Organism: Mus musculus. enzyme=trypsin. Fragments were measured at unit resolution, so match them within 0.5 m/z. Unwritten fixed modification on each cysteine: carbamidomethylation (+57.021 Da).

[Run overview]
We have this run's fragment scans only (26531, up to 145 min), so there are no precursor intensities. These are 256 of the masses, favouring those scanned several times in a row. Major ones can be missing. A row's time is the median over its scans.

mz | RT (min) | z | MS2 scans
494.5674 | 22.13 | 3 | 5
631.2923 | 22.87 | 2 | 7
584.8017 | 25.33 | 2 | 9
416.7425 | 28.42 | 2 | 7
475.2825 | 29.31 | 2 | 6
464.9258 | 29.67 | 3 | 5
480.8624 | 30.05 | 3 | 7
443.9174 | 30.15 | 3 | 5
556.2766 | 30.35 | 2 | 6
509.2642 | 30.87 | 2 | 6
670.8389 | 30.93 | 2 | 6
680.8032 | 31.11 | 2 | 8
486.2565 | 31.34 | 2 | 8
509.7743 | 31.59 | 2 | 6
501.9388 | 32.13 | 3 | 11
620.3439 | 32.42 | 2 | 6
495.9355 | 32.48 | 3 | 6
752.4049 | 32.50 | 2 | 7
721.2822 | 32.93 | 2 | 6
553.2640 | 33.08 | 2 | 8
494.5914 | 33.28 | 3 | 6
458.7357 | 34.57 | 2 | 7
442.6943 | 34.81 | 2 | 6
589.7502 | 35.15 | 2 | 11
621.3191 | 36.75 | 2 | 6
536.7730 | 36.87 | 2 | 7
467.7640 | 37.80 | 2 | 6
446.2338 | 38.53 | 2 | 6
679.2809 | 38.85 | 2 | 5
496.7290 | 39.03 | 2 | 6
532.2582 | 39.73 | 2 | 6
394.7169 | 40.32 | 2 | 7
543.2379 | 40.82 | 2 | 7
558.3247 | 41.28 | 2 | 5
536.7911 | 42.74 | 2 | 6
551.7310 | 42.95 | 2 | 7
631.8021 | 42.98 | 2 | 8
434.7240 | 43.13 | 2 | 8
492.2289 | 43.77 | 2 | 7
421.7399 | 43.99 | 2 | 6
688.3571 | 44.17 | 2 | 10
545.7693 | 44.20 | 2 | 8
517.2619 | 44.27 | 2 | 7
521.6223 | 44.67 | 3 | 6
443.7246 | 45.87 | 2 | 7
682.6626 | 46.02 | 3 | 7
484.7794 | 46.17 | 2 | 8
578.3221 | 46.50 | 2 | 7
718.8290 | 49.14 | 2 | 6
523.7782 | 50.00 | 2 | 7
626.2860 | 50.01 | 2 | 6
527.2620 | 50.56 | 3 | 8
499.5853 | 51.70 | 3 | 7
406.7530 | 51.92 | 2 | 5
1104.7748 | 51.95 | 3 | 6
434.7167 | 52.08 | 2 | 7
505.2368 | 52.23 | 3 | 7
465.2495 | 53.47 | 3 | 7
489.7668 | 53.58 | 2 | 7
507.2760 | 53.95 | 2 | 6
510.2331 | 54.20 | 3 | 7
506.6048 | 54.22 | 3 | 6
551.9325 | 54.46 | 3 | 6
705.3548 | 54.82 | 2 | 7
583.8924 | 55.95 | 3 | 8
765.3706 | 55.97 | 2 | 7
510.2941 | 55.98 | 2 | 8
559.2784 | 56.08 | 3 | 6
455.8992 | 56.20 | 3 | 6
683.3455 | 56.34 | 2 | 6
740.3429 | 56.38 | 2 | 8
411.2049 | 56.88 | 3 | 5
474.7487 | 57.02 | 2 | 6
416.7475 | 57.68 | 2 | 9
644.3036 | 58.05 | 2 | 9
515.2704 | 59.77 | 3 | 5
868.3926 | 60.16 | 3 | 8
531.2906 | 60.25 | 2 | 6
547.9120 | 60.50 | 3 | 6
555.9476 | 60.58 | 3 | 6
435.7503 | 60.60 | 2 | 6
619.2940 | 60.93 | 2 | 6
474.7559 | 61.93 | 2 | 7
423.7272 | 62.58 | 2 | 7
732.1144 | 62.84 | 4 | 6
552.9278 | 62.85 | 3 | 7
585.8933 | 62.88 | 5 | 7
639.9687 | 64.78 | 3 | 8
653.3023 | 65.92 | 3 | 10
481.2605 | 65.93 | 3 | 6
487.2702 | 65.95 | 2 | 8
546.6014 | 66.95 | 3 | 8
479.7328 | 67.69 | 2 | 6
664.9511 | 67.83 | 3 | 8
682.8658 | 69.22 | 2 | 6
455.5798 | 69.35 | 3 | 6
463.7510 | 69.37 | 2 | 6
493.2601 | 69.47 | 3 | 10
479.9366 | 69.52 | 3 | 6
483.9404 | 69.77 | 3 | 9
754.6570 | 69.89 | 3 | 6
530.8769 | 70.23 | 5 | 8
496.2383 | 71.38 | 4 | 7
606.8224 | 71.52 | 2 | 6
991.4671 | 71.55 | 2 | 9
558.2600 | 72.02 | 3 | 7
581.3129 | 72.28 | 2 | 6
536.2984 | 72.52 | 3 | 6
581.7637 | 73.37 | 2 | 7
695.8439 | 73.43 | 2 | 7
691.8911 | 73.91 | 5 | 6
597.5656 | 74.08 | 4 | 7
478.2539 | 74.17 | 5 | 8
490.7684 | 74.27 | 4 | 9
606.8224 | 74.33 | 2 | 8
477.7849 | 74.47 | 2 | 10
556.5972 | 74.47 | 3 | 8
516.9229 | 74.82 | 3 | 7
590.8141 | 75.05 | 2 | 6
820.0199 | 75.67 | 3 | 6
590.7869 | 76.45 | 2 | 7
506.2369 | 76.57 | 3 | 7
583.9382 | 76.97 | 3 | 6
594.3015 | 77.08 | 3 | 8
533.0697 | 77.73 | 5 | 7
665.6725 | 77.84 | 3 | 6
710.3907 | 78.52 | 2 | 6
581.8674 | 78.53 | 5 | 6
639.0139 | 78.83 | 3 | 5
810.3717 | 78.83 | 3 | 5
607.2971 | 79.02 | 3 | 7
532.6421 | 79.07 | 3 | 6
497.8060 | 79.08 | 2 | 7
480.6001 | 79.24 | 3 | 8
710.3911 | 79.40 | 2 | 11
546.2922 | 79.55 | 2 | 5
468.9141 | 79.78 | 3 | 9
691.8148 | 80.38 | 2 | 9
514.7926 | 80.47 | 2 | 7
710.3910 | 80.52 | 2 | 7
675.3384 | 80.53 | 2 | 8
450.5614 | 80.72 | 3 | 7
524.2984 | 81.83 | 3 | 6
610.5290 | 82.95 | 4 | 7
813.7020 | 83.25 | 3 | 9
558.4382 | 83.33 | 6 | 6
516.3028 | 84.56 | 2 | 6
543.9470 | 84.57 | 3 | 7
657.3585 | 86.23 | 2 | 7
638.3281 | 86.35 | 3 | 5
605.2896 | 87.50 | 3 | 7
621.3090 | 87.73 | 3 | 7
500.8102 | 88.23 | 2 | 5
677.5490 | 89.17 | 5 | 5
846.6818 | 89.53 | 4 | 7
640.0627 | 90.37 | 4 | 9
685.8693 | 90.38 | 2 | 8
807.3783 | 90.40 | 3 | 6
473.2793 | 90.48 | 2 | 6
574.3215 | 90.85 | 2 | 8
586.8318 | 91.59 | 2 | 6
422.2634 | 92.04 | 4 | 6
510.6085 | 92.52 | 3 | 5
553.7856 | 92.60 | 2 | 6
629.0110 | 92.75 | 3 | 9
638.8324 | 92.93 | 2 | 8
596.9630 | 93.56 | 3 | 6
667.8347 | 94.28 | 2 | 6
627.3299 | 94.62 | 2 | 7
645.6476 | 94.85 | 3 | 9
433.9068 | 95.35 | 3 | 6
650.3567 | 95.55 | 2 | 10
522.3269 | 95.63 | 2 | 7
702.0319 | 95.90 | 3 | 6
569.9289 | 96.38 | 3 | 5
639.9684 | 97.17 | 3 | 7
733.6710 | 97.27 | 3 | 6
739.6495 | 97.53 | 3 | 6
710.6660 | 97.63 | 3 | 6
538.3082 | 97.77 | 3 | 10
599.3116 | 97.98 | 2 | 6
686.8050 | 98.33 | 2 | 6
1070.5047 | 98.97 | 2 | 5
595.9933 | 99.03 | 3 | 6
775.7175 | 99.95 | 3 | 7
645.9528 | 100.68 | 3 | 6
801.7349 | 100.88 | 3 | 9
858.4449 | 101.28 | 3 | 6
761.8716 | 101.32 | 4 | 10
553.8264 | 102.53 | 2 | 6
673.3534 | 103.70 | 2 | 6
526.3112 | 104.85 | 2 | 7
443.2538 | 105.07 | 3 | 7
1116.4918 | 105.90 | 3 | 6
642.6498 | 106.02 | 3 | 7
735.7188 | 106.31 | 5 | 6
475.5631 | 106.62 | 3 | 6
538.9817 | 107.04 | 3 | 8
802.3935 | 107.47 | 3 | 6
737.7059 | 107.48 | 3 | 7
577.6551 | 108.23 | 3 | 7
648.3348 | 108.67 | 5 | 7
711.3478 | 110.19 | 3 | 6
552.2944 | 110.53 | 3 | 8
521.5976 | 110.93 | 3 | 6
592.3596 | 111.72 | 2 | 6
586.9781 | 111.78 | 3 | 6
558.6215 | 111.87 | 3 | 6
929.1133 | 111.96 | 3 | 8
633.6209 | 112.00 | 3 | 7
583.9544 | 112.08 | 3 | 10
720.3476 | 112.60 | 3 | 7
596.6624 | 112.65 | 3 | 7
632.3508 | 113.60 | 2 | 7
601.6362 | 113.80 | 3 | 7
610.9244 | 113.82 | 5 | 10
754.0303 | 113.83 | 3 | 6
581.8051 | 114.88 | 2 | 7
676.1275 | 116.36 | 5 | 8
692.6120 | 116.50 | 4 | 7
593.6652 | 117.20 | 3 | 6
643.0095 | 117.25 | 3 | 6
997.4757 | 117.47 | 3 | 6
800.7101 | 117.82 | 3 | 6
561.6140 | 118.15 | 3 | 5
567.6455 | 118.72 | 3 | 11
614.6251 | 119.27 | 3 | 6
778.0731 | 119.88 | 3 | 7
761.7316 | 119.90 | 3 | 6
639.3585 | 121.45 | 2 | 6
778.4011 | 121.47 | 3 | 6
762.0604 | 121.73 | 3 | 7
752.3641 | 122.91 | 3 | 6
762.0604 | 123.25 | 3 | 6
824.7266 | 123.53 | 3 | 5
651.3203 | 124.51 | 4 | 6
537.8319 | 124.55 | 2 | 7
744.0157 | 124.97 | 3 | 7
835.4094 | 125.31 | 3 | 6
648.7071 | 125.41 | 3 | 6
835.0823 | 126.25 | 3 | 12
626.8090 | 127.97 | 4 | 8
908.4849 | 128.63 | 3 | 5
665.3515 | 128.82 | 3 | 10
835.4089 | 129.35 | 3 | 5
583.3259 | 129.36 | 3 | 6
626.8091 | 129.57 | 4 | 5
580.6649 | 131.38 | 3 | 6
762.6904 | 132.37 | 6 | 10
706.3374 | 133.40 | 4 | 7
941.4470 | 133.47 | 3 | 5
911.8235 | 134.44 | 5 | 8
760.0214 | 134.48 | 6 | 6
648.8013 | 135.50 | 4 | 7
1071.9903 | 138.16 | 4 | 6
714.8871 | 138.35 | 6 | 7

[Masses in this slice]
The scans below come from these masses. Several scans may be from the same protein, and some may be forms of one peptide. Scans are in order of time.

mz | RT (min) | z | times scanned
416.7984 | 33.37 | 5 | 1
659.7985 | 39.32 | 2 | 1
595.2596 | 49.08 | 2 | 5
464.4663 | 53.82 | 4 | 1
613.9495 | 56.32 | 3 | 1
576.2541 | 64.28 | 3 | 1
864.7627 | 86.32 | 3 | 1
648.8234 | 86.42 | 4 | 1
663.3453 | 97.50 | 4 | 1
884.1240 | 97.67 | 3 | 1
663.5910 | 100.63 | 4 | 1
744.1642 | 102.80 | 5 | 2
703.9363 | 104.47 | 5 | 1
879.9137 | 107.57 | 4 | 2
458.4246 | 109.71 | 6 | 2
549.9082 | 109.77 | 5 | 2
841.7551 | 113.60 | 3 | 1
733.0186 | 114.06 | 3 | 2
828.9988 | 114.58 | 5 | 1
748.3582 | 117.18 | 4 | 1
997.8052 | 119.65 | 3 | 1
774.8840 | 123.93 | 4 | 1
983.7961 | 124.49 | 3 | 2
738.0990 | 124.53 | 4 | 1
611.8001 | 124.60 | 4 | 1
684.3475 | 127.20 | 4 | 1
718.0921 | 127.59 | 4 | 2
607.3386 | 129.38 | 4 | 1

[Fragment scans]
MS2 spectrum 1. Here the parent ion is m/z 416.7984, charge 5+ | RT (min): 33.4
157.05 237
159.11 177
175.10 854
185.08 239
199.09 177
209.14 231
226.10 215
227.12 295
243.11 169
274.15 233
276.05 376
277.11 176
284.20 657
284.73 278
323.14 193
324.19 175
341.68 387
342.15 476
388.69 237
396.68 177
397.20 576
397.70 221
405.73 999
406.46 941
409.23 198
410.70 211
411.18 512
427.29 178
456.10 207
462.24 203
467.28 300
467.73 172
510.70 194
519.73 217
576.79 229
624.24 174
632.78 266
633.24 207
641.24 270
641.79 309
Peak identities: y1 +R (175.10) | y2 +V (274.15) | y3 +H (411.18) | y4^2 +R (284.20) | y5^2 +D (341.68) | y6^2 +Q (405.73) | y8^2 +NI (519.73) | y9^2 +D (576.79) | y10^2 +E (641.79) | b2 +DC (276.05) | y1-18 (157.05)
Candidate: DCNKPSPEDNIQDRHVR, probability 99%
From: Ceruloplasmin (Cp, Q61147)

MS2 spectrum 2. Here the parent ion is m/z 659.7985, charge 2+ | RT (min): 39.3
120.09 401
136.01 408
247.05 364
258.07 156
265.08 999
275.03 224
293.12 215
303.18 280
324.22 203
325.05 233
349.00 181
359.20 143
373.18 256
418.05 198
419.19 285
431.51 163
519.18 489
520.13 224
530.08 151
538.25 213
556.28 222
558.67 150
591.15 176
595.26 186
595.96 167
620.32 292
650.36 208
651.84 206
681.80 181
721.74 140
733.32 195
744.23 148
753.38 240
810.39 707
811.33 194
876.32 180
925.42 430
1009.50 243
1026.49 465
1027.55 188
Peak identities: y2 +RK (303.18) | y4 +TN(+0.98) (519.18) | y6 +SF (753.38) | y7 +G (810.39) | y8 +D (925.42) | y9 +T (1026.49) | y10^2 +Y (595.26) | b2 +EY (293.12) | b2-18 (275.03) | a2 (265.08) | Imm-F (120.09) | Imm-Y (136.01) | y4 13C (520.13) | y7 13C (811.33) | y9 13C (1027.55)
Candidate: EYTDGSFTN(+0.98)RK, probability 95%
From: Ceruloplasmin (Cp, Q61147)

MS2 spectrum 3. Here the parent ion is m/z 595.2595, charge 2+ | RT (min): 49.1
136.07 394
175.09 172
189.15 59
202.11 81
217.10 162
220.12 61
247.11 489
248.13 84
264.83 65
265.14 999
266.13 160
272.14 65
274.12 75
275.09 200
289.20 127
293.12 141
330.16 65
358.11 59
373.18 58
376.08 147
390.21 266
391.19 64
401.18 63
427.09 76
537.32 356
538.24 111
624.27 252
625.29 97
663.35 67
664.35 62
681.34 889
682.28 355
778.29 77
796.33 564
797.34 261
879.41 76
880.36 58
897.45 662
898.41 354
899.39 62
Compared with scan 2, the neutral mass is about 129.08 Da lighter. Recurring here: scan 2's b2. Moved by the same mass: scan 2's y4 to 390.21 (y3 here), y6 to 624.27 (y5 here), y7 to 681.34 (y6 here), y8 to 796.33 (y7 here), y9 to 897.45 (y8 here).
Peak identities: y1 +R (175.09) | y2 +N (289.20) | y3 +T (390.21) | y4 +F (537.32) | y5 +S (624.27) | y6 +G (681.34) | y7 +D (796.33) | y8 +T (897.45) | b2 +EY (293.12) | y2-17 (272.14) | y3-17 (373.18) | y6-18 (663.35) | y7-18 (778.29) | y8-18 (879.41) | b2-18 (275.09) | b3-18 (376.08) | a2 (265.14) | Imm-Y (136.07) | y3 13C (391.19) | y4 13C (538.24) | y5 13C (625.29) | y6 13C (682.28) | y7 13C (797.34) | y8 13C (898.41)
Candidate: EYTDGSFTNR, probability 99%
From: Ceruloplasmin (Cp, Q61147)

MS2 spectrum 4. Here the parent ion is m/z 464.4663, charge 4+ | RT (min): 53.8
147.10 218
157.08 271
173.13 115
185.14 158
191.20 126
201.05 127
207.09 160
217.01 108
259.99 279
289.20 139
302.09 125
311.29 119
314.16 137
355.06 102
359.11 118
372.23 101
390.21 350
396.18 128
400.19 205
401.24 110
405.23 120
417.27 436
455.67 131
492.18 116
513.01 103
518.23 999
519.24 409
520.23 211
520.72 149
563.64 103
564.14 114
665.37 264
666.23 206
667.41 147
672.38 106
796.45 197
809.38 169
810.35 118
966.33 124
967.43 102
Peak identities: y1 +K (147.10) | y3 +NR (417.27) | y4 +T (518.23) | y5 +F (665.37) | y7 +GS (809.38) | y7^2 (405.23) | y12^3 (492.18) | y3-17 (400.19) | b2-18 (201.05) | y4 13C (519.24)
Candidate: M(+15.99)AYREYTDGSFTNRK, probability 95%
From: Ceruloplasmin (Cp, Q61147)

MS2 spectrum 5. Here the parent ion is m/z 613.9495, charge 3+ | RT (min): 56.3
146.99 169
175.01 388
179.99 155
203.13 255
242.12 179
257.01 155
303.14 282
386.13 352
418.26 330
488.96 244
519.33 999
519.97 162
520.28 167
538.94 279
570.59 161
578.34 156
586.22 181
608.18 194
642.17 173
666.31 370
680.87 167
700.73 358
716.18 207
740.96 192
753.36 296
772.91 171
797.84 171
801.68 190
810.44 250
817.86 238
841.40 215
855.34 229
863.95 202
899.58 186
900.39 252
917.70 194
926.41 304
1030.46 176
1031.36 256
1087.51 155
Against scan 2, the neutral mass is about 521.24 Da heavier. Recurring here: that scan's y2, y4, y6 and y7.
Peak identities: y1 +K (146.99) | y2 +R (303.14) | y3 +N(+0.98) (418.26) | y4 +T (519.33) | y5 +F (666.31) | y6 +S (753.36) | y7 +G (810.44) | y14^2 (855.34) | y14^3 (570.59) | b2 +MA (203.13) | b8 (1030.46) | b9 +G (1087.51) | a2 (175.01) | p-18^3 (608.18)
Candidate: MAYREYTDGSFTN(+0.98)RK, probability 75%; or MAYREYTDGSFTNR(+0.98)K, probability 25%
Positional isomers that this scan does not fully resolve.
From: Ceruloplasmin (Cp, Q61147)

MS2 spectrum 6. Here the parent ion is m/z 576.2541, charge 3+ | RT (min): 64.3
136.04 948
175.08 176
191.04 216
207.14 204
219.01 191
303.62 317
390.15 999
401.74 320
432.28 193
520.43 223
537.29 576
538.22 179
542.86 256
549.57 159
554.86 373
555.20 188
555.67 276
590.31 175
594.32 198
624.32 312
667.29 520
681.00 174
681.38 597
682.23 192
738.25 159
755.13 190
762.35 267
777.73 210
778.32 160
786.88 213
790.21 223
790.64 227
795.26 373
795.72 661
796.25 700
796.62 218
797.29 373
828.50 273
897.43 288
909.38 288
Against scan 4, this peptide measures about 128.10 Da lighter. Moved by the same mass: that scan's y4 to 390.15 (y3 here), y5 to 537.29 (y4 here), y7 to 681.38 (y6 here).
Peak identities: y1 +R (175.08) | y3 +TN (390.15) | y4 +F (537.29) | y5 +S (624.32) | y6 +G (681.38) | y7 +D (796.25) | y8 +T (897.43) | y12^2 (755.13) | y13^2 +A (790.64) | b2 +M(+15.99)A (219.01) | b5 +YRE (667.29) | y7-18 (778.32) | a2 (191.04) | Imm-Y (136.04) | y6 13C (682.23)
Candidate: M(+15.99)AYREYTDGSFTNR, probability 99%
From: Ceruloplasmin (Cp, Q61147)

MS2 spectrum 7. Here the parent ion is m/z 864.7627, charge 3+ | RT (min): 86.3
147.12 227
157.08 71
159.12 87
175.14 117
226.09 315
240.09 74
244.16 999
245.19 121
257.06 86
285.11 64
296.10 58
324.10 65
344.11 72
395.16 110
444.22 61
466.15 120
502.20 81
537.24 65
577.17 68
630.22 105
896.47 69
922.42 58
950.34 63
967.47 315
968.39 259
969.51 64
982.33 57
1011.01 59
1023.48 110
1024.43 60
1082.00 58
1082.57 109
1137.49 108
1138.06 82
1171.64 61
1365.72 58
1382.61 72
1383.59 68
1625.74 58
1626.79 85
Peak identities: y1 +K (147.12) | y2 +P (244.16) | y4 +TV (444.22) | y5 +W (630.22) | y7 +YE (922.42) | y8 +T (1023.48) | y13 (1625.74) | y17^2 (1011.01) | y19^2 +AA (1082.00) | b2 +SS (175.14) | b5 +QQA (502.20) | b9 (896.47) | b10 +A (967.47) | y2-18 (226.09) | y11-18 (1382.61) | b2-18 (157.08) | b3-18 (285.11) | b10-17 (950.34) | Imm-W (159.12) | y8 13C (1024.43) | y11-18 13C (1383.59)
Candidate: SSQQAASHVAPKETFTYEWTVPK, probability 99%
From: Ceruloplasmin (Cp, Q61147)

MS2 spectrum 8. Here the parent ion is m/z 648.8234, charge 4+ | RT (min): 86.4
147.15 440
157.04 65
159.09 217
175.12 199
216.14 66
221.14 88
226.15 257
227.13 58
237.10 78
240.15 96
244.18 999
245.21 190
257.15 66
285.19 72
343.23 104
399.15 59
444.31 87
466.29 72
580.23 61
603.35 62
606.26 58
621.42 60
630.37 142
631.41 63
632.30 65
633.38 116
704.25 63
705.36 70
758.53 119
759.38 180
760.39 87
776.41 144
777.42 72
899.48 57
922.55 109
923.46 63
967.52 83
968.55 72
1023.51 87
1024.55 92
Same neutral mass as scan 7, at another charge and at about the same time. Recurring here: that scan's b2, b10, y1, y2, y4, y5, y7 and y8.
Peak identities: y1 +K (147.15) | y2 +P (244.18) | y3 +V (343.23) | y4 +T (444.31) | y5 +W (630.37) | y6 +E (759.38) | y7 +Y (922.55) | y8 +T (1023.51) | b2 +SS (175.12) | b4^2 +QQ (216.14) | b8^2 (399.15) | b10 +VA (967.52) | y2-18 (226.15) | b2-18 (157.04) | b3-18 (285.19) | b15-18^2 (776.41) | a7 (632.30) | Imm-W (159.09) | y5 13C (631.41) | y6 13C (760.39) | y7 13C (923.46)
Candidate: SSQQAASHVAPKETFTYEWTVPK, probability 99%
From: Ceruloplasmin (Cp, Q61147)

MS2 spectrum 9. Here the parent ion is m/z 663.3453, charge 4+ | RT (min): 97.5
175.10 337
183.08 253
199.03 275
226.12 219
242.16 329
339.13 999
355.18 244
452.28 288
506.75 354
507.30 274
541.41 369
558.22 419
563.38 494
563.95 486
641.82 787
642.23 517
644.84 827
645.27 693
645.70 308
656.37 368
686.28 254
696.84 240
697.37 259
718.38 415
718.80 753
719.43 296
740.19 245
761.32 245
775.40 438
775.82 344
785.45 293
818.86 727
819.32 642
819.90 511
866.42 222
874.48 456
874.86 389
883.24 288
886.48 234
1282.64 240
Peak identities: y1 +R (175.10) | y9^2 (506.75) | y10^2 +L (563.38) | y11^2 +Y (644.84) | y12^2 +F (718.80) | y13^2 +N (775.40) | y14^2 +S (818.86) | y15^2 +Q (883.24) | b2 +KL (242.16) | b3 +I (355.18) | b5 +SV (541.41) | b6 +D (656.37) | b8 +TE (886.48) | y8-18 (866.42)
Candidate: KLISVDTEQSNFYLQNGPDRIGR, probability 99%
From: Ceruloplasmin (Cp, Q61147)

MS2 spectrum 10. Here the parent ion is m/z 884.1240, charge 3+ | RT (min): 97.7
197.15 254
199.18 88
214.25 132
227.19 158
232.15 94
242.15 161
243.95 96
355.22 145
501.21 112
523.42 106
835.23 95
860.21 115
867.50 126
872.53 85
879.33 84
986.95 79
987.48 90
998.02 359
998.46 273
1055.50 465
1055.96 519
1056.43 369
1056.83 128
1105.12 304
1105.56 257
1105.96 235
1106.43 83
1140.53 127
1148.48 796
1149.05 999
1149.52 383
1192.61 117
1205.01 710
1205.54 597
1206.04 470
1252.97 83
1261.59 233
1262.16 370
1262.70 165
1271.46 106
Peak identities: y2 +GR (232.15) | y4 +RI (501.21) | y17^2 (998.02) | y18^2 +D (1055.96) | y19^2 +V (1105.12) | y20^2 +S (1148.48) | y21^2 +I (1205.01) | y22^2 +L (1261.59) | b2 +KL (242.15) | b3 +I (355.22) | y8-17 (867.50) | b5-18 (523.42) | a2 or y2-18 (214.25)
Candidate: KLISVDTEQSNFYLQNGPDRIGR, probability 90%
From: Ceruloplasmin (Cp, Q61147)

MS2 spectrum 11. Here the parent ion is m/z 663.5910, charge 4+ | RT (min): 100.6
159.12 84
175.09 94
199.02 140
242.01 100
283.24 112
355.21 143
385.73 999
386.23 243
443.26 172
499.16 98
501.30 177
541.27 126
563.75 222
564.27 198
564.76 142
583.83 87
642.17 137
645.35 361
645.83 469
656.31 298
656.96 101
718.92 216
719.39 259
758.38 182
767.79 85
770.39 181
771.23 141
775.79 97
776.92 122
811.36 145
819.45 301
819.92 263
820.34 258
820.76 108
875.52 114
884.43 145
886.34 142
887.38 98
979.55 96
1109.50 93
Against scan 9, the neutral mass is about 0.98 Da heavier. The peaks in common include that scan's b3, b5, b6, b8, y1, y10^2, y12^2 and y13^2.
Peak identities: y1 +R (175.09) | y4 +RIG (501.30) | y7 +GPD (770.39) | y7^2 (385.73) | y8^2 +N(+0.98) (443.26) | y10^2 +LQ (563.75) | y11^2 +Y (645.83) | y12^2 +F (718.92) | y13^2 +N (775.79) | y14^2 +S (819.45) | b3 +KLI (355.21) | b5 +SV (541.27) | b6 +D (656.31) | b8 +TE (886.34) | b15^2 (884.43) | y10-17 (1109.50) | b8 13C (887.38)
Candidate: KLISVDTEQSNFYLQN(+0.98)GPDRIGR, probability 95%
From: Ceruloplasmin (Cp, Q61147)

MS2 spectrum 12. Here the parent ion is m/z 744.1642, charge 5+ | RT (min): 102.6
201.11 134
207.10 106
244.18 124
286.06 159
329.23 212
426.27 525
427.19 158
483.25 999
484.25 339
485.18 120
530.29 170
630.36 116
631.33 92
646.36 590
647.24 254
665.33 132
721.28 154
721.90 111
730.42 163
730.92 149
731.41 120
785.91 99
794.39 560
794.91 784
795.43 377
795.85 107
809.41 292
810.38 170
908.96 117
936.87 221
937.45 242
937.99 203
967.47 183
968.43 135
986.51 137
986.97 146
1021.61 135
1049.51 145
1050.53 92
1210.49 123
Peak identities: y3 +PGR (329.23) | y4 +P (426.27) | y5 +G (483.25) | y6 +Y (646.36) | y7 +Y (809.41) | y9 +GT (967.47) | y11 +NE (1210.49) | b2 +VT (201.11) | b9 (1049.51) | b11^2 +PL (630.36) | b13^2 +SI (730.42) | b14^2 +Q (794.91) | b16^2 +PM (908.96) | b17^2 +G (937.45) | b18^2 +V (986.97) | y4 13C (427.19) | y5 13C (484.25) | y6 13C (647.24) | y7 13C (810.38) | y9 13C (968.43) | b9 13C (1050.53)
Candidate: VTFHNKGQHPLSIQPMGVSFTAENEGTYYGPPGR, probability 90%
From: Ceruloplasmin (Cp, Q61147)

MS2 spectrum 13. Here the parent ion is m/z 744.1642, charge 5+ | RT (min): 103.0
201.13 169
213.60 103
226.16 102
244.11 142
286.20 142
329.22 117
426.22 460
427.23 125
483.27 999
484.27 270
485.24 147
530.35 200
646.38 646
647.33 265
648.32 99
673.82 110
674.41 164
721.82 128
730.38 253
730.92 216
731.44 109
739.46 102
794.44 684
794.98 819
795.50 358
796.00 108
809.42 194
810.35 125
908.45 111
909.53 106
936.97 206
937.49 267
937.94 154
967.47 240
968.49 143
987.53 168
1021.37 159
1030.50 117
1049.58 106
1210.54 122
Same precursor as scan 12 and at about the same time. Shared peaks include scan 12's b17^2, y3, y4, y5, y6, y7, y9 and y11.
Peak identities: y3 +PGR (329.22) | y4 +P (426.22) | y4^2 (213.60) | y5 +G (483.27) | y6 +Y (646.38) | y7 +Y (809.42) | y9 +GT (967.47) | y11 +NE (1210.54) | b2 +VT (201.13) | b9 (1049.58) | b12^2 +PLS (673.82) | b14^2 +IQ (794.44) | b16^2 +PM (908.45) | b17^2 +G (936.97) | b19^2 +VS (1030.50) | y4 13C (427.23) | y5 13C (484.27) | y6 13C (647.33) | y7 13C (810.35) | y9 13C (968.49)
Candidate: VTFHNKGQHPLSIQPMGVSFTAENEGTYYGPPGR, probability 90%
From: Ceruloplasmin (Cp, Q61147)

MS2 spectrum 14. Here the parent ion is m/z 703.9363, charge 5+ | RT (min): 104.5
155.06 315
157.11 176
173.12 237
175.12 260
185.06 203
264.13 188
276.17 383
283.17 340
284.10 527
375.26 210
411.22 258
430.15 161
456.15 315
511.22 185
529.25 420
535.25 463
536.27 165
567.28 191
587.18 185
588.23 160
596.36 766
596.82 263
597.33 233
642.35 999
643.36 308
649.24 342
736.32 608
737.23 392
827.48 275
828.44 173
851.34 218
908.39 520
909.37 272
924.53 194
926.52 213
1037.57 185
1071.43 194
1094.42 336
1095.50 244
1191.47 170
Peak identities: y1 +R (175.12) | y2 +T (276.17) | y3 +V (375.26) | y4 +C (535.25) | y5 +N (649.24) | y6 +S (736.32) | y7 +D (851.34) | y8 +G (908.39) | y9 +E (1037.57) | y10 +G (1094.42) | y11 +P (1191.47) | y11^2 (596.36) | y25^3 (926.52) | b4 (430.15) | b5 +V (529.25) | b6 +L (642.35) | b9 +PGQ (924.53) | b19^2 (1071.43) | y1-18 (157.11) | b3-18 (284.10) | b5-18 (511.22) | y4 13C (536.27) | b6 13C (643.36) | y8 13C (909.37) | y10 13C (1095.50)
Candidate: ADDKVLPGQQYVYVLHANEPSPGEGDSNCVTR, probability 99%
From: Ceruloplasmin (Cp, Q61147)

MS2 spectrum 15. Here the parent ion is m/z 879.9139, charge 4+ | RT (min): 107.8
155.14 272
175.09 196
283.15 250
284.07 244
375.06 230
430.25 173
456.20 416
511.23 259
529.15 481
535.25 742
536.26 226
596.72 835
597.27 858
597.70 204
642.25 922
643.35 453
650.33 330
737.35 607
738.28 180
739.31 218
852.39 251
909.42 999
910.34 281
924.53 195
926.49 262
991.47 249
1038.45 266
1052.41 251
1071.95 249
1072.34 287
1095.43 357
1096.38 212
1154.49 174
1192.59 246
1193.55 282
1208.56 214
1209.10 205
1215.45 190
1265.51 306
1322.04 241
Relative to scan 14, this peptide measures about 0.98 Da heavier. Shared peaks include that scan's b4, b5, b6, b9, y1, y4 and y11^2.
Peak identities: y1 +R (175.09) | y4 +CVT (535.25) | y5 +N(+0.98) (650.33) | y6 +S (737.35) | y7 +D (852.39) | y8 +G (909.42) | y9 +E (1038.45) | y10 +G (1095.43) | y11 +P (1192.59) | y11^2 (596.72) | b4 (430.25) | b5 +V (529.15) | b6 +L (642.25) | b9 +PGQ (924.53) | b5-18 (511.23) | b13^2 or b7 (739.31) | y4 13C (536.26) | b6 13C (643.35) | y6 13C (738.28) | y8 13C (910.34) | y10 13C (1096.38)
Candidate: ADDKVLPGQQYVYVLHANEPSPGEGDSN(+0.98)CVTR, probability 98%
From: Ceruloplasmin (Cp, Q61147)

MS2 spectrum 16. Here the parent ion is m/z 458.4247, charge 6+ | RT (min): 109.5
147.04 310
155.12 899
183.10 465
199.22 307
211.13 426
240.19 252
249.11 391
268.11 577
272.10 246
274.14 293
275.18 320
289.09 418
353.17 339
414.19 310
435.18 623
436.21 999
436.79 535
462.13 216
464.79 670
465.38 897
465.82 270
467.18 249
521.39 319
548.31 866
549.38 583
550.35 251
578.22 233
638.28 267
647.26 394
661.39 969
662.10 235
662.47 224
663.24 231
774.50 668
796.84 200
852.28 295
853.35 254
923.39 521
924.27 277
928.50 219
Peak identities: y1 +K (147.04) | y2 +K (275.18) | y3 +C (435.18) | y4 +L (548.31) | y5 +I (661.39) | y6 +L (774.50) | y7^2 +P (436.21) | y8 +G (928.50) | y8^2 (464.79) | y9^2 +I (521.39) | b3 +IYH (414.19) | b5 +SH (638.28) | b7 +VD (852.28) | b8 +A (923.39) | b8^2 (462.13) | b15^2 (796.84) | a2 (249.11) | b8 13C (924.27)
Candidate: IYHSHVDAPKDIASGLIGPLILCKK, probability 99%
From: Ceruloplasmin (Cp, Q61147)

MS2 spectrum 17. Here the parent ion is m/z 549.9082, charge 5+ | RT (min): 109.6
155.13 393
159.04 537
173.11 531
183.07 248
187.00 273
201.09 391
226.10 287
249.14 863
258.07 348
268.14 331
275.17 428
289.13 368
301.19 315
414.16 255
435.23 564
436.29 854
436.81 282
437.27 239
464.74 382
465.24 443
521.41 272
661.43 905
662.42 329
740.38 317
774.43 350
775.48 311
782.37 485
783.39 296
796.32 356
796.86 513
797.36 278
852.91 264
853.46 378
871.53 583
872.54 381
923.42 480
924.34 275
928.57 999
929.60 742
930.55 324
The same neutral mass as scan 16, at another charge and at about the same time. The peaks in common include that scan's y2, y3, y5, y6, y7^2, y8, y8^2 and y9^2.
Peak identities: y2 +KK (275.17) | y3 +C (435.23) | y5 +IL (661.43) | y6 +L (774.43) | y7 +P (871.53) | y7^2 (436.29) | y8 +G (928.57) | y8^2 (464.74) | y9^2 +I (521.41) | b3 +IYH (414.16) | b8 (923.42) | b15^2 (796.86) | b16^2 +L (852.91) | a2 (249.14) | y5 13C (662.42) | y7 13C (872.54) | b8 13C (924.34) | y8 13C (929.60)
Candidate: IYHSHVDAPKDIASGLIGPLILCKK, probability 90%
From: Ceruloplasmin (Cp, Q61147)

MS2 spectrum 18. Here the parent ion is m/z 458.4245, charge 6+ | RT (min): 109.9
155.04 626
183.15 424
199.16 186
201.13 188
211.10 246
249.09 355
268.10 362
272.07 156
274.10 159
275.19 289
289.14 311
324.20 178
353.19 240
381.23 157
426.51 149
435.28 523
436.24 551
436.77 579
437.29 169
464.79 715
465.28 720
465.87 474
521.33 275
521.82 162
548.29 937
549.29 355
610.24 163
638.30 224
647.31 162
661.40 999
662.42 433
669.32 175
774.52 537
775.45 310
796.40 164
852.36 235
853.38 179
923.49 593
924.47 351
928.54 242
The same precursor as scan 16 and at about the same time. Recurring here: scan 16's y3, y4, y5, y6, y7^2, y8, y8^2 and y9^2.
Peak identities: y2 +KK (275.19) | y3 +C (435.28) | y4 +L (548.29) | y5 +I (661.40) | y6 +L (774.52) | y7^2 +P (436.24) | y8 +G (928.54) | y8^2 (464.79) | y9^2 +I (521.33) | b5 (638.30) | b7 +VD (852.36) | b8 +A (923.49) | b15^2 (796.40) | a2 (249.09) | y4 13C (549.29) | y5 13C (662.42) | y6 13C (775.45) | b8 13C (924.47)
Candidate: IYHSHVDAPKDIASGLIGPLILCKK, probability 99%
From: Ceruloplasmin (Cp, Q61147)

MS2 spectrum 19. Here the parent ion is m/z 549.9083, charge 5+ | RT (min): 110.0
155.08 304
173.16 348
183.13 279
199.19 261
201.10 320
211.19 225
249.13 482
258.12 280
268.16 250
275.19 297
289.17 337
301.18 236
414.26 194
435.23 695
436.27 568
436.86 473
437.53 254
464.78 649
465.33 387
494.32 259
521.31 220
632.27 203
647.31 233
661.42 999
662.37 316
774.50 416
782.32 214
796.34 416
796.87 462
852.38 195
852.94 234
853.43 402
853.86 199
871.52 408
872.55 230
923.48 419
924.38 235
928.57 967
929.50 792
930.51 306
Same precursor as scan 17 and at about the same time. The peaks in common include that scan's y2, y3, y5, y6, y7, y8, y8^2 and y9^2.
Peak identities: y2 +KK (275.19) | y3 +C (435.23) | y5 +IL (661.42) | y6 +L (774.50) | y7 +P (871.52) | y8 +G (928.57) | y8^2 (464.78) | y9^2 +I (521.31) | b3 +IYH (414.26) | b7 (852.38) | b8 +A (923.48) | b15^2 (796.87) | b16^2 +L (853.43) | y2-17 (258.12) | a2 (249.13) | b11^2 or y18^3 (632.27) | y5 13C (662.37) | y7 13C (872.55) | b8 13C (924.38)
Candidate: IYHSHVDAPKDIASGLIGPLILCKK, probability 99%
From: Ceruloplasmin (Cp, Q61147)

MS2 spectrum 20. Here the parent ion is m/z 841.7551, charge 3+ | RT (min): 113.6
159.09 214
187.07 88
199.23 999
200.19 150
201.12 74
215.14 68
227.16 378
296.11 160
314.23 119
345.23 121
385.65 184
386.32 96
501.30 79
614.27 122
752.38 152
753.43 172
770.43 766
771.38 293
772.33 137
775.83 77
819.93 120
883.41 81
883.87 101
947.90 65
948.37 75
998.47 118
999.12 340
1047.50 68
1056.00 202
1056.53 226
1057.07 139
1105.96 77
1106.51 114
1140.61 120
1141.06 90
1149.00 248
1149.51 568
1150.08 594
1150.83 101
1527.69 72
Against scan 11, the neutral mass is about 128.09 Da lighter. Recurring here: scan 11's y4, y7, y7^2 and y13^2. Shifted by that mass: scan 11's b3 to 227.16 (b2 here).
Peak identities: y3 +IGR (345.23) | y4 +R (501.30) | y7 +GPD (770.43) | y7^2 (385.65) | y13^2 (775.83) | y15^2 +QS (883.87) | y16^2 +E (948.37) | y17^2 +T (998.47) | y18^2 +D (1056.00) | y19^2 +V (1105.96) | y20^2 +S (1149.51) | b2 +LI (227.16) | b3 +S (314.23) | y2-17 (215.14) | y7-18 (752.38) | y7-17 (753.43) | b3-18 (296.11) | a2 (199.23) | y7 13C (771.38)
Candidate: LISVDTEQSNFYLQN(+0.98)GPDRIGR, probability 85%; or another sequence or form, probability 15%
From: Ceruloplasmin (Cp, Q61147)

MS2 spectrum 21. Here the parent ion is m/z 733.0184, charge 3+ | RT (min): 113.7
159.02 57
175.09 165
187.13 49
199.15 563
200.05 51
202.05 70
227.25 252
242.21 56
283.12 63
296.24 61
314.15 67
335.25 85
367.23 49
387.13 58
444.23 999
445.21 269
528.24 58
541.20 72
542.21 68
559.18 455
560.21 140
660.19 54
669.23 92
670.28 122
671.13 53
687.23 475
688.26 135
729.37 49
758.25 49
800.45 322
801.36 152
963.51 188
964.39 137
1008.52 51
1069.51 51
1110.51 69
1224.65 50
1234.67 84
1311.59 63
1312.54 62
Relative to scan 20, the neutral mass is about 326.21 Da lighter. Recurring here: scan 20's b2 and b3. Shifted by that mass: scan 20's y4 to 175.09 (y1 here), y7 to 444.23 (y4 here).
Peak identities: y1 +R (175.09) | y3 +PD (387.13) | y4 +G (444.23) | y5 +N(+0.98) (559.18) | y6 +Q (687.23) | y7 +L (800.45) | y8 +Y (963.51) | y9 +F (1110.51) | y10 +N (1224.65) | y11 +S (1311.59) | b2 +LI (227.25) | b3 +S (314.15) | b5 +VD (528.24) | b7 +TE (758.25) | b11 (1234.67) | y5-18 (541.20) | y6-18 (669.23) | y6-17 (670.28) | b3-18 (296.24) | b10-18 (1069.51) | a2 (199.15) | y4 13C (445.21) | y5 13C (560.21) | y6-17 13C (671.13) | y6 13C (688.26) | y7 13C (801.36) | y8 13C (964.39) | y11 13C (1312.54)
Candidate: LISVDTEQSNFYLQN(+0.98)GPDR, probability 95%
From: Ceruloplasmin (Cp, Q61147)

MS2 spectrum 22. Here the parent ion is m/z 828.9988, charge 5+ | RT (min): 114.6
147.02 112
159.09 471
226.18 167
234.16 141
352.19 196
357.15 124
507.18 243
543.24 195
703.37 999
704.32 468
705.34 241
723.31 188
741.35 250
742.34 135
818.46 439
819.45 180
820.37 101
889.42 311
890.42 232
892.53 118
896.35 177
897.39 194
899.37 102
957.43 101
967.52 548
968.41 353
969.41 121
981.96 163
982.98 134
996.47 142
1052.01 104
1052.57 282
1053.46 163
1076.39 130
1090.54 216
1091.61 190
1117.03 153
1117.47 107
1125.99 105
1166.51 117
Peak identities: y2 +SK (234.16) | y4 +CL (507.18) | y6 +PV (703.37) | y6^2 (352.19) | y7 +D (818.46) | y8 +A (889.42) | y9 +Y (1052.57) | b9 (896.35) | b10 +A (967.52) | b18^2 (981.96) | b20^2 +WT (1125.99) | y1 or a2 (147.02) | Imm-W (159.09) | y6 13C (704.32) | y7 13C (819.45) | b10 13C (968.41) | y9 13C (1053.46)
Candidate: SSQQAASHVAPKETFTYEWTVPKEMGPTYADPVCLSK, probability 90%
From: Ceruloplasmin (Cp, Q61147)

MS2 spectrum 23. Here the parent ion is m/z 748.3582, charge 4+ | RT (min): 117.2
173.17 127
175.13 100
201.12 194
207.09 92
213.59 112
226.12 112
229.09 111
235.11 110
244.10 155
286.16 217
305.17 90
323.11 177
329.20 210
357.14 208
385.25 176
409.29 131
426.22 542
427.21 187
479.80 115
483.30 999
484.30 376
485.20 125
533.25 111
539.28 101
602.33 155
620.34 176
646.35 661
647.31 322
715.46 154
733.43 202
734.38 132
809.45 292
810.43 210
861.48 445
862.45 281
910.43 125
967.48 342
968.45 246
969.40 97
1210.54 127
Against scan 12, this peptide measures about 726.38 Da lighter. Shared peaks include that scan's y3, y4, y5, y6, y7, y9 and y11. Moved by the same mass: scan 12's b9 to 323.11 (b3 here).
Peak identities: y1 +R (175.13) | y3 +PG (329.20) | y4 +P (426.22) | y4^2 (213.59) | y5 +G (483.30) | y6 +Y (646.35) | y7 +Y (809.45) | y8 +T (910.43) | y9 +G (967.48) | y11 +NE (1210.54) | b3 +GQH (323.11) | b5 +PL (533.25) | b6 +S (620.34) | b7 +I (733.43) | b8 +Q (861.48) | b9^2 +P (479.80) | y4-17 (409.29) | b3-18 (305.17) | b6-18 (602.33) | b7-18 (715.46) | y4 13C (427.21) | y5 13C (484.30) | y6 13C (647.31) | b8 13C (862.45) | y9 13C (968.45)
Candidate: GQHPLSIQPMGVSFTAENEGTYYGPPGR, probability 99%
From: Ceruloplasmin (Cp, Q61147)

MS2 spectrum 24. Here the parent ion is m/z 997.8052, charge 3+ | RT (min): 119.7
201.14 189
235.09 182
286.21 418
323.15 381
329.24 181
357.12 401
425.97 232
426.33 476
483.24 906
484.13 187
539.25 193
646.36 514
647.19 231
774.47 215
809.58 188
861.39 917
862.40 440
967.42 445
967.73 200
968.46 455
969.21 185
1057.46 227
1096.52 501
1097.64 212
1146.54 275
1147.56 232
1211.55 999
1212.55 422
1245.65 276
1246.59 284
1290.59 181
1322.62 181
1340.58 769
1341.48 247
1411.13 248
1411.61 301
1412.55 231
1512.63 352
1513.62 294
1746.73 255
Against scan 23, this peptide measures about 0.99 Da heavier. Shared peaks include that scan's b3, b8, y3, y4, y5, y6 and y9.
Peak identities: y3 +PGR (329.24) | y4 +P (426.33) | y5 +G (483.24) | y6 +Y (646.36) | y9 +GTY (967.42) | y10 +E (1096.52) | y11 +N(+0.98) (1211.55) | y12 +E (1340.58) | y13 +A (1411.61) | y14 +T (1512.63) | y16 +SF (1746.73) | b3 +GQH (323.15) | b8 (861.39) | b11 +PMG (1146.54) | b12 +V (1245.65) | y12-18 (1322.62) | y20-17^2 or y20-18^2 (1057.46) | y5 13C (484.13) | y6 13C (647.19) | b8 13C (862.40) | y10 13C (1097.64) | b11 13C (1147.56) | y11 13C (1212.55) | y12 13C (1341.48) | y13 13C (1412.55) | y14 13C (1513.62)
Candidate: GQHPLSIQPMGVSFTAEN(+0.98)EGTYYGPPGR, probability 98%
From: Ceruloplasmin (Cp, Q61147)

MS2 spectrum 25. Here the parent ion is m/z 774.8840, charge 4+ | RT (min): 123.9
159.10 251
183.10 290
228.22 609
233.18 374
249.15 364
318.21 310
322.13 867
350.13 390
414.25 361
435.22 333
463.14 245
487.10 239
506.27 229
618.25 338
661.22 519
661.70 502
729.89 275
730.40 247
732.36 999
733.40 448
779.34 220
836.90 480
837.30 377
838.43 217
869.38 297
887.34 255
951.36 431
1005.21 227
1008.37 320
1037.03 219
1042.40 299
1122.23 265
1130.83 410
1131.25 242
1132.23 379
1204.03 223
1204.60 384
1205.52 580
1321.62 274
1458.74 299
Peak identities: y7 (732.36) | y8 +H (869.38) | y8^2 (435.22) | y12 (1321.62) | y12^2 (661.22) | y13 +H (1458.74) | y13^2 (729.89) | y13^3 (487.10) | y14^2 +V (779.34) | y15^2 +D (836.90) | y17^2 +EV (951.36) | y18^2 +N (1008.37) | y21^2 +GMG (1130.83) | y22^2 +F (1204.03) | b2 +VK (228.22) | b3 +W (414.25) | Imm-W (159.10) | y7 13C (733.40)
Candidate: VKWYLFGMGNEVDVHSAFFHGQALTSR, probability 99%
From: Ceruloplasmin (Cp, Q61147)

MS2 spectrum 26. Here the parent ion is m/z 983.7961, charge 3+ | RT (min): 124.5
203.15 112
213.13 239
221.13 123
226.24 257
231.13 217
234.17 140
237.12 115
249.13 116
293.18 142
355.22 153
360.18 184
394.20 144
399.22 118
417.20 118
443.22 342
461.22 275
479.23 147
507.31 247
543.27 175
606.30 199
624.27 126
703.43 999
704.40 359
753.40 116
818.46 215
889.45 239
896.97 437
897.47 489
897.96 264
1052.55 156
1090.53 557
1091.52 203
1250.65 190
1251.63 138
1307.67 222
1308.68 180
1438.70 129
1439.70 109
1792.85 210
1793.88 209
Compared with scan 22, this peptide measures about 1191.59 Da lighter. Shared peaks include scan 22's y2, y4, y6, y7, y8 and y9.
Peak identities: y2 +SK (234.17) | y4 +CL (507.31) | y5 +V (606.30) | y6 +P (703.43) | y7 +D (818.46) | y8 +A (889.45) | y9 +Y (1052.55) | y11 +PT (1250.65) | y12 +G (1307.67) | y13 +M (1438.70) | y16 +PKE (1792.85) | y16^2 (896.97) | y19^2 +WTV (1090.53) | b2 +ET (231.13) | b4 +FT (479.23) | b2-18 (213.13) | b3-18 (360.18) | b4-18 (461.22) | b5-18 (624.27) | b6-18 (753.40) | a2 (203.15) | y6 13C (704.40) | y11 13C (1251.63) | y12 13C (1308.68) | y13 13C (1439.70) | y16 13C (1793.88)
Candidate: ETFTYEWTVPKEMGPTYADPVCLSK, probability 99%
From: Ceruloplasmin (Cp, Q61147)

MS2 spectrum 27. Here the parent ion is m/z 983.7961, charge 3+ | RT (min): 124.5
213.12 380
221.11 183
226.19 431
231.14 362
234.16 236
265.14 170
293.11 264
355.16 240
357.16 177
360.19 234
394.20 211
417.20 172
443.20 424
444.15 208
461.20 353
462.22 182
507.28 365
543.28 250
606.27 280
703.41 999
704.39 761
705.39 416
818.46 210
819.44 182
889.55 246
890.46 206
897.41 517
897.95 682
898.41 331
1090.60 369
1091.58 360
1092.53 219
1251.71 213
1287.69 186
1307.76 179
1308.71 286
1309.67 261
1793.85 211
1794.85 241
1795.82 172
Same precursor as scan 26 and at about the same time. Recurring here: scan 26's y2, y4, y5, y6, y7, y8, y12 and y16^2.
Peak identities: y2 +SK (234.16) | y4 +CL (507.28) | y5 +V (606.27) | y6 +P (703.41) | y7 +D (818.46) | y8 +A (889.55) | y12 (1307.76) | y16^2 (897.41) | b2 +ET (231.14) | b2-18 (213.12) | b3-18 (360.19) | b4-18 (461.20)
Candidate: ETFTYEWTVPKEMGPTYADPVCLSK, probability 90%
From: Ceruloplasmin (Cp, Q61147)

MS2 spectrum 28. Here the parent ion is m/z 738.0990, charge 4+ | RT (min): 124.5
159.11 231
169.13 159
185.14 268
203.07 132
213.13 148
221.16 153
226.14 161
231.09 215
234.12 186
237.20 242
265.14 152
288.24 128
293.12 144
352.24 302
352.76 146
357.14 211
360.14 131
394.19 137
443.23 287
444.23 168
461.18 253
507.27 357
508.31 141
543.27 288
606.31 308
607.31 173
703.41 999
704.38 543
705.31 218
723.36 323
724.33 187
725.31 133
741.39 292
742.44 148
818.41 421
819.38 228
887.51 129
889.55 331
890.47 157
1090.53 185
Same neutral mass as scan 26, in a different charge state and at about the same time. The peaks in common include scan 26's b2, y2, y4, y5, y6, y7 and y8.
Peak identities: y2 +SK (234.12) | y4 +CL (507.27) | y5 +V (606.31) | y6 +P (703.41) | y6^2 (352.24) | y7 +D (818.41) | y8 +A (889.55) | b2 +ET (231.09) | b2-18 (213.13) | b3-18 (360.14) | b4-18 (461.18) | a2 (203.07) | Imm-W (159.11) | y4 13C (508.31) | y6 13C (704.38) | y7 13C (819.38) | y8 13C (890.47)
Candidate: ETFTYEWTVPKEMGPTYADPVCLSK, probability 90%
From: Ceruloplasmin (Cp, Q61147)

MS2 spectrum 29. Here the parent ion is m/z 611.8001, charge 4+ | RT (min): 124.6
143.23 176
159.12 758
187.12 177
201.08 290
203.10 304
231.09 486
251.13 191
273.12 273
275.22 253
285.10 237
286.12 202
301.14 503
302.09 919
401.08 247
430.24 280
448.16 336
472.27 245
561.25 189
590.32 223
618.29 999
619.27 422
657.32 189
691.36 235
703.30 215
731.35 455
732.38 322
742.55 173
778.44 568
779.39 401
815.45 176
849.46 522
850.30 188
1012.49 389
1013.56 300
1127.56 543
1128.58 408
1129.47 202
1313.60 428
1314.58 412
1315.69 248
Peak identities: y2 +KK (275.22) | y3^2 +E (203.10) | y6 +GTE (691.36) | y7 +S (778.44) | y8 +A (849.46) | y9 +Y (1012.49) | y10 +D (1127.56) | y11 +W (1313.60) | y11^2 (657.32) | y13^2 +AV (742.55) | b2 +HY (301.14) | b3 +F (448.16) | b4 +I (561.25) | b5 +G (618.29) | b6 +I (731.35) | b3-18 (430.24) | b7-17 (815.45) | a2 (273.12) | a5 (590.32) | Imm-W (159.12) | b5 13C (619.27) | y8 13C (850.30) | y9 13C (1013.56) | y10 13C (1128.58) | y11 13C (1314.58)
Candidate: HYFIGITEAVWDYASGTEEKK, probability 99%
From: Ceruloplasmin (Cp, Q61147)

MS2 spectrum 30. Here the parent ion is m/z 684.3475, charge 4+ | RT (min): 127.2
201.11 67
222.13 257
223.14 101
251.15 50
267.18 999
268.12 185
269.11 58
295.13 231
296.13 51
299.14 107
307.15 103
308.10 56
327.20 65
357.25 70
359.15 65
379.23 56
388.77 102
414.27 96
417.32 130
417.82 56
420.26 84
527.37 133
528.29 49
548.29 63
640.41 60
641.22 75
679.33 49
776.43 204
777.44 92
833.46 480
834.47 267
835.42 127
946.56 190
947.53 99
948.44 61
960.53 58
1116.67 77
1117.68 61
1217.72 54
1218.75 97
Peak identities: y2 +CK (307.15) | y3 +I (420.26) | y4 +K (548.29) | y5 +M (679.33) | y6 +P (776.43) | y6^2 (388.77) | y7 +G (833.46) | y7^2 (417.32) | y8 +I (946.56) | y10 +GL (1116.67) | y11 +T (1217.72) | y17^2 (960.53) | y17^3 (640.41) | b2 +MY (295.13) | a2 (267.18) | y6 13C (777.44) | y7 13C (834.47) | y8 13C (947.53) | y10 13C (1117.68)
Candidate: MYYSGVDPTKDIFTGLIGPMKICK, probability 90%
From: Ceruloplasmin (Cp, Q61147)

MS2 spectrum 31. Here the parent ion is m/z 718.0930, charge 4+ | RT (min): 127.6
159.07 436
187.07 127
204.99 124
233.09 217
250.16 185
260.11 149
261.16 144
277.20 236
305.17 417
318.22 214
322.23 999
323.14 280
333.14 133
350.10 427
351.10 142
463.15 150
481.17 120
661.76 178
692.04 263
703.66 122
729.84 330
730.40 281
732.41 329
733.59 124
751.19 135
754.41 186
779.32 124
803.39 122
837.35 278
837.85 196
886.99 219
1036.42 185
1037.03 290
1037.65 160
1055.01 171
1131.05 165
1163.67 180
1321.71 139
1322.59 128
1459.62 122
Compared with scan 25, the neutral mass is about 227.16 Da lighter. Shared peaks include that scan's y7, y12, y13^2 and y14^2.
Peak identities: y7 (732.41) | y10 +FFH (1163.67) | y12 +SA (1321.71) | y12^2 (661.76) | y13^2 +H (729.84) | y14^2 +V (779.32) | y19^2 (1036.42) | y21^3 +GM (754.41) | y22^3 +F (803.39) | b2 +WY (350.10) | b3 +L (463.15) | a2 (322.23) | b7-18 or y15^2 (837.35) | Imm-W (159.07) | b2 13C (351.10) | y7 13C (733.59) | y12 13C (1322.59)
Candidate: WYLFGMGNEVDVHSAFFHGQALTSR, probability 90%
From: Ceruloplasmin (Cp, Q61147)

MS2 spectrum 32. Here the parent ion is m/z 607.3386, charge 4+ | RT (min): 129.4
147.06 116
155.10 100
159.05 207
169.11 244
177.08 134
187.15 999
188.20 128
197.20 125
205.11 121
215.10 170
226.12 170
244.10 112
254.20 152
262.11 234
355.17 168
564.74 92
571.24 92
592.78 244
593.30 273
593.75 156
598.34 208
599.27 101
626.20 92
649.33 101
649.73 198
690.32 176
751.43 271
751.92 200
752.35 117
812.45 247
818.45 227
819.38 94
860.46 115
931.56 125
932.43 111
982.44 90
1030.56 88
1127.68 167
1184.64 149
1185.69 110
Peak identities: y1 +K (147.06) | y2 +D (262.11) | y6 (690.32) | y7 +K (818.45) | y8 +I (931.56) | y9 +V (1030.56) | y10 +P (1127.68) | y11 +G (1184.64) | y11^2 (593.30) | y12^2 +L (649.33) | y14^2 +GF (751.43) | b2 +TI (215.10) | b6 (626.20) | b7 +W (812.45) | b9 +LG (982.44) | y2-18 (244.10) | b2-18 (197.20) | a2 (187.15) | a6 (598.34) | b16-17^2 or b16-18^2 (860.46) | Imm-W (159.05) | y7 13C (819.38) | y11 13C (1185.69)
Candidate: TIDKPAWLGFLGPVIKAEVEDK, probability 99%
From: Ceruloplasmin (Cp, Q61147)

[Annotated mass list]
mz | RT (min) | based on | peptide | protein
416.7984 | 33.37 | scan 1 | DCNKPSPEDNIQDRHVR | Cp
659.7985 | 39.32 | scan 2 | EYTDGSFTN(+0.98)RK | Cp
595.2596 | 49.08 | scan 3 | EYTDGSFTNR | Cp
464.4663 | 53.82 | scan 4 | M(+15.99)AYREYTDGSFTNRK | Cp
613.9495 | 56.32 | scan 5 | MAYREYTDGSFTN(+0.98)RK (site uncertain) | Cp
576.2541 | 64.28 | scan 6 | M(+15.99)AYREYTDGSFTNR | Cp
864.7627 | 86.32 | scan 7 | SSQQAASHVAPKETFTYEWTVPK | Cp
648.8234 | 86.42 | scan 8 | SSQQAASHVAPKETFTYEWTVPK | Cp
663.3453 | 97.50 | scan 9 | KLISVDTEQSNFYLQNGPDRIGR | Cp
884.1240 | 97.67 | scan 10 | KLISVDTEQSNFYLQNGPDRIGR | Cp
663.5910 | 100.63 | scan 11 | KLISVDTEQSNFYLQN(+0.98)GPDRIGR | Cp
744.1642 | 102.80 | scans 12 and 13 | VTFHNKGQHPLSIQPMGVSFTAENEGTYYGPPGR | Cp
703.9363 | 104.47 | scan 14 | ADDKVLPGQQYVYVLHANEPSPGEGDSNCVTR | Cp
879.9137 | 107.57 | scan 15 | ADDKVLPGQQYVYVLHANEPSPGEGDSN(+0.98)CVTR | Cp
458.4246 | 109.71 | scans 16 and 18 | IYHSHVDAPKDIASGLIGPLILCKK | Cp
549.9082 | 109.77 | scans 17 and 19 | IYHSHVDAPKDIASGLIGPLILCKK | Cp
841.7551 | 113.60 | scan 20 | LISVDTEQSNFYLQN(+0.98)GPDRIGR | Cp
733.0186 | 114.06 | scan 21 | LISVDTEQSNFYLQN(+0.98)GPDR | Cp
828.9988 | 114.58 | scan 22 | SSQQAASHVAPKETFTYEWTVPKEMGPTYADPVCLSK | Cp
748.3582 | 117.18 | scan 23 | GQHPLSIQPMGVSFTAENEGTYYGPPGR | Cp
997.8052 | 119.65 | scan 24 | GQHPLSIQPMGVSFTAEN(+0.98)EGTYYGPPGR | Cp
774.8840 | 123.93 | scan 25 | VKWYLFGMGNEVDVHSAFFHGQALTSR | Cp
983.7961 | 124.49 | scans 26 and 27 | ETFTYEWTVPKEMGPTYADPVCLSK | Cp
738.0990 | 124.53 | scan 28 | ETFTYEWTVPKEMGPTYADPVCLSK | Cp
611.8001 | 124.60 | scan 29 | HYFIGITEAVWDYASGTEEKK | Cp
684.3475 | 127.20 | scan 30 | MYYSGVDPTKDIFTGLIGPMKICK | Cp
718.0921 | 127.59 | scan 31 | WYLFGMGNEVDVHSAFFHGQALTSR | Cp
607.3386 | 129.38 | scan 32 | TIDKPAWLGFLGPVIKAEVEDK | Cp

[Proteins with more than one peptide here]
- Scans 1, 2, 3, 4, 5, 6, 7, 8, 9, 10, 11, 12, 13, 14, 15, 16, 17, 18, 19, 20, 21, 22, 23, 24, 25, 26, 27, 28, 29, 30, 31 and 32: 20 peptides of Ceruloplasmin (Cp, Q61147). These scans cover residues 23-65, 83-104, 145-201, 280-306, 355-371, 422-436 and 462-556 of its 1061 residues.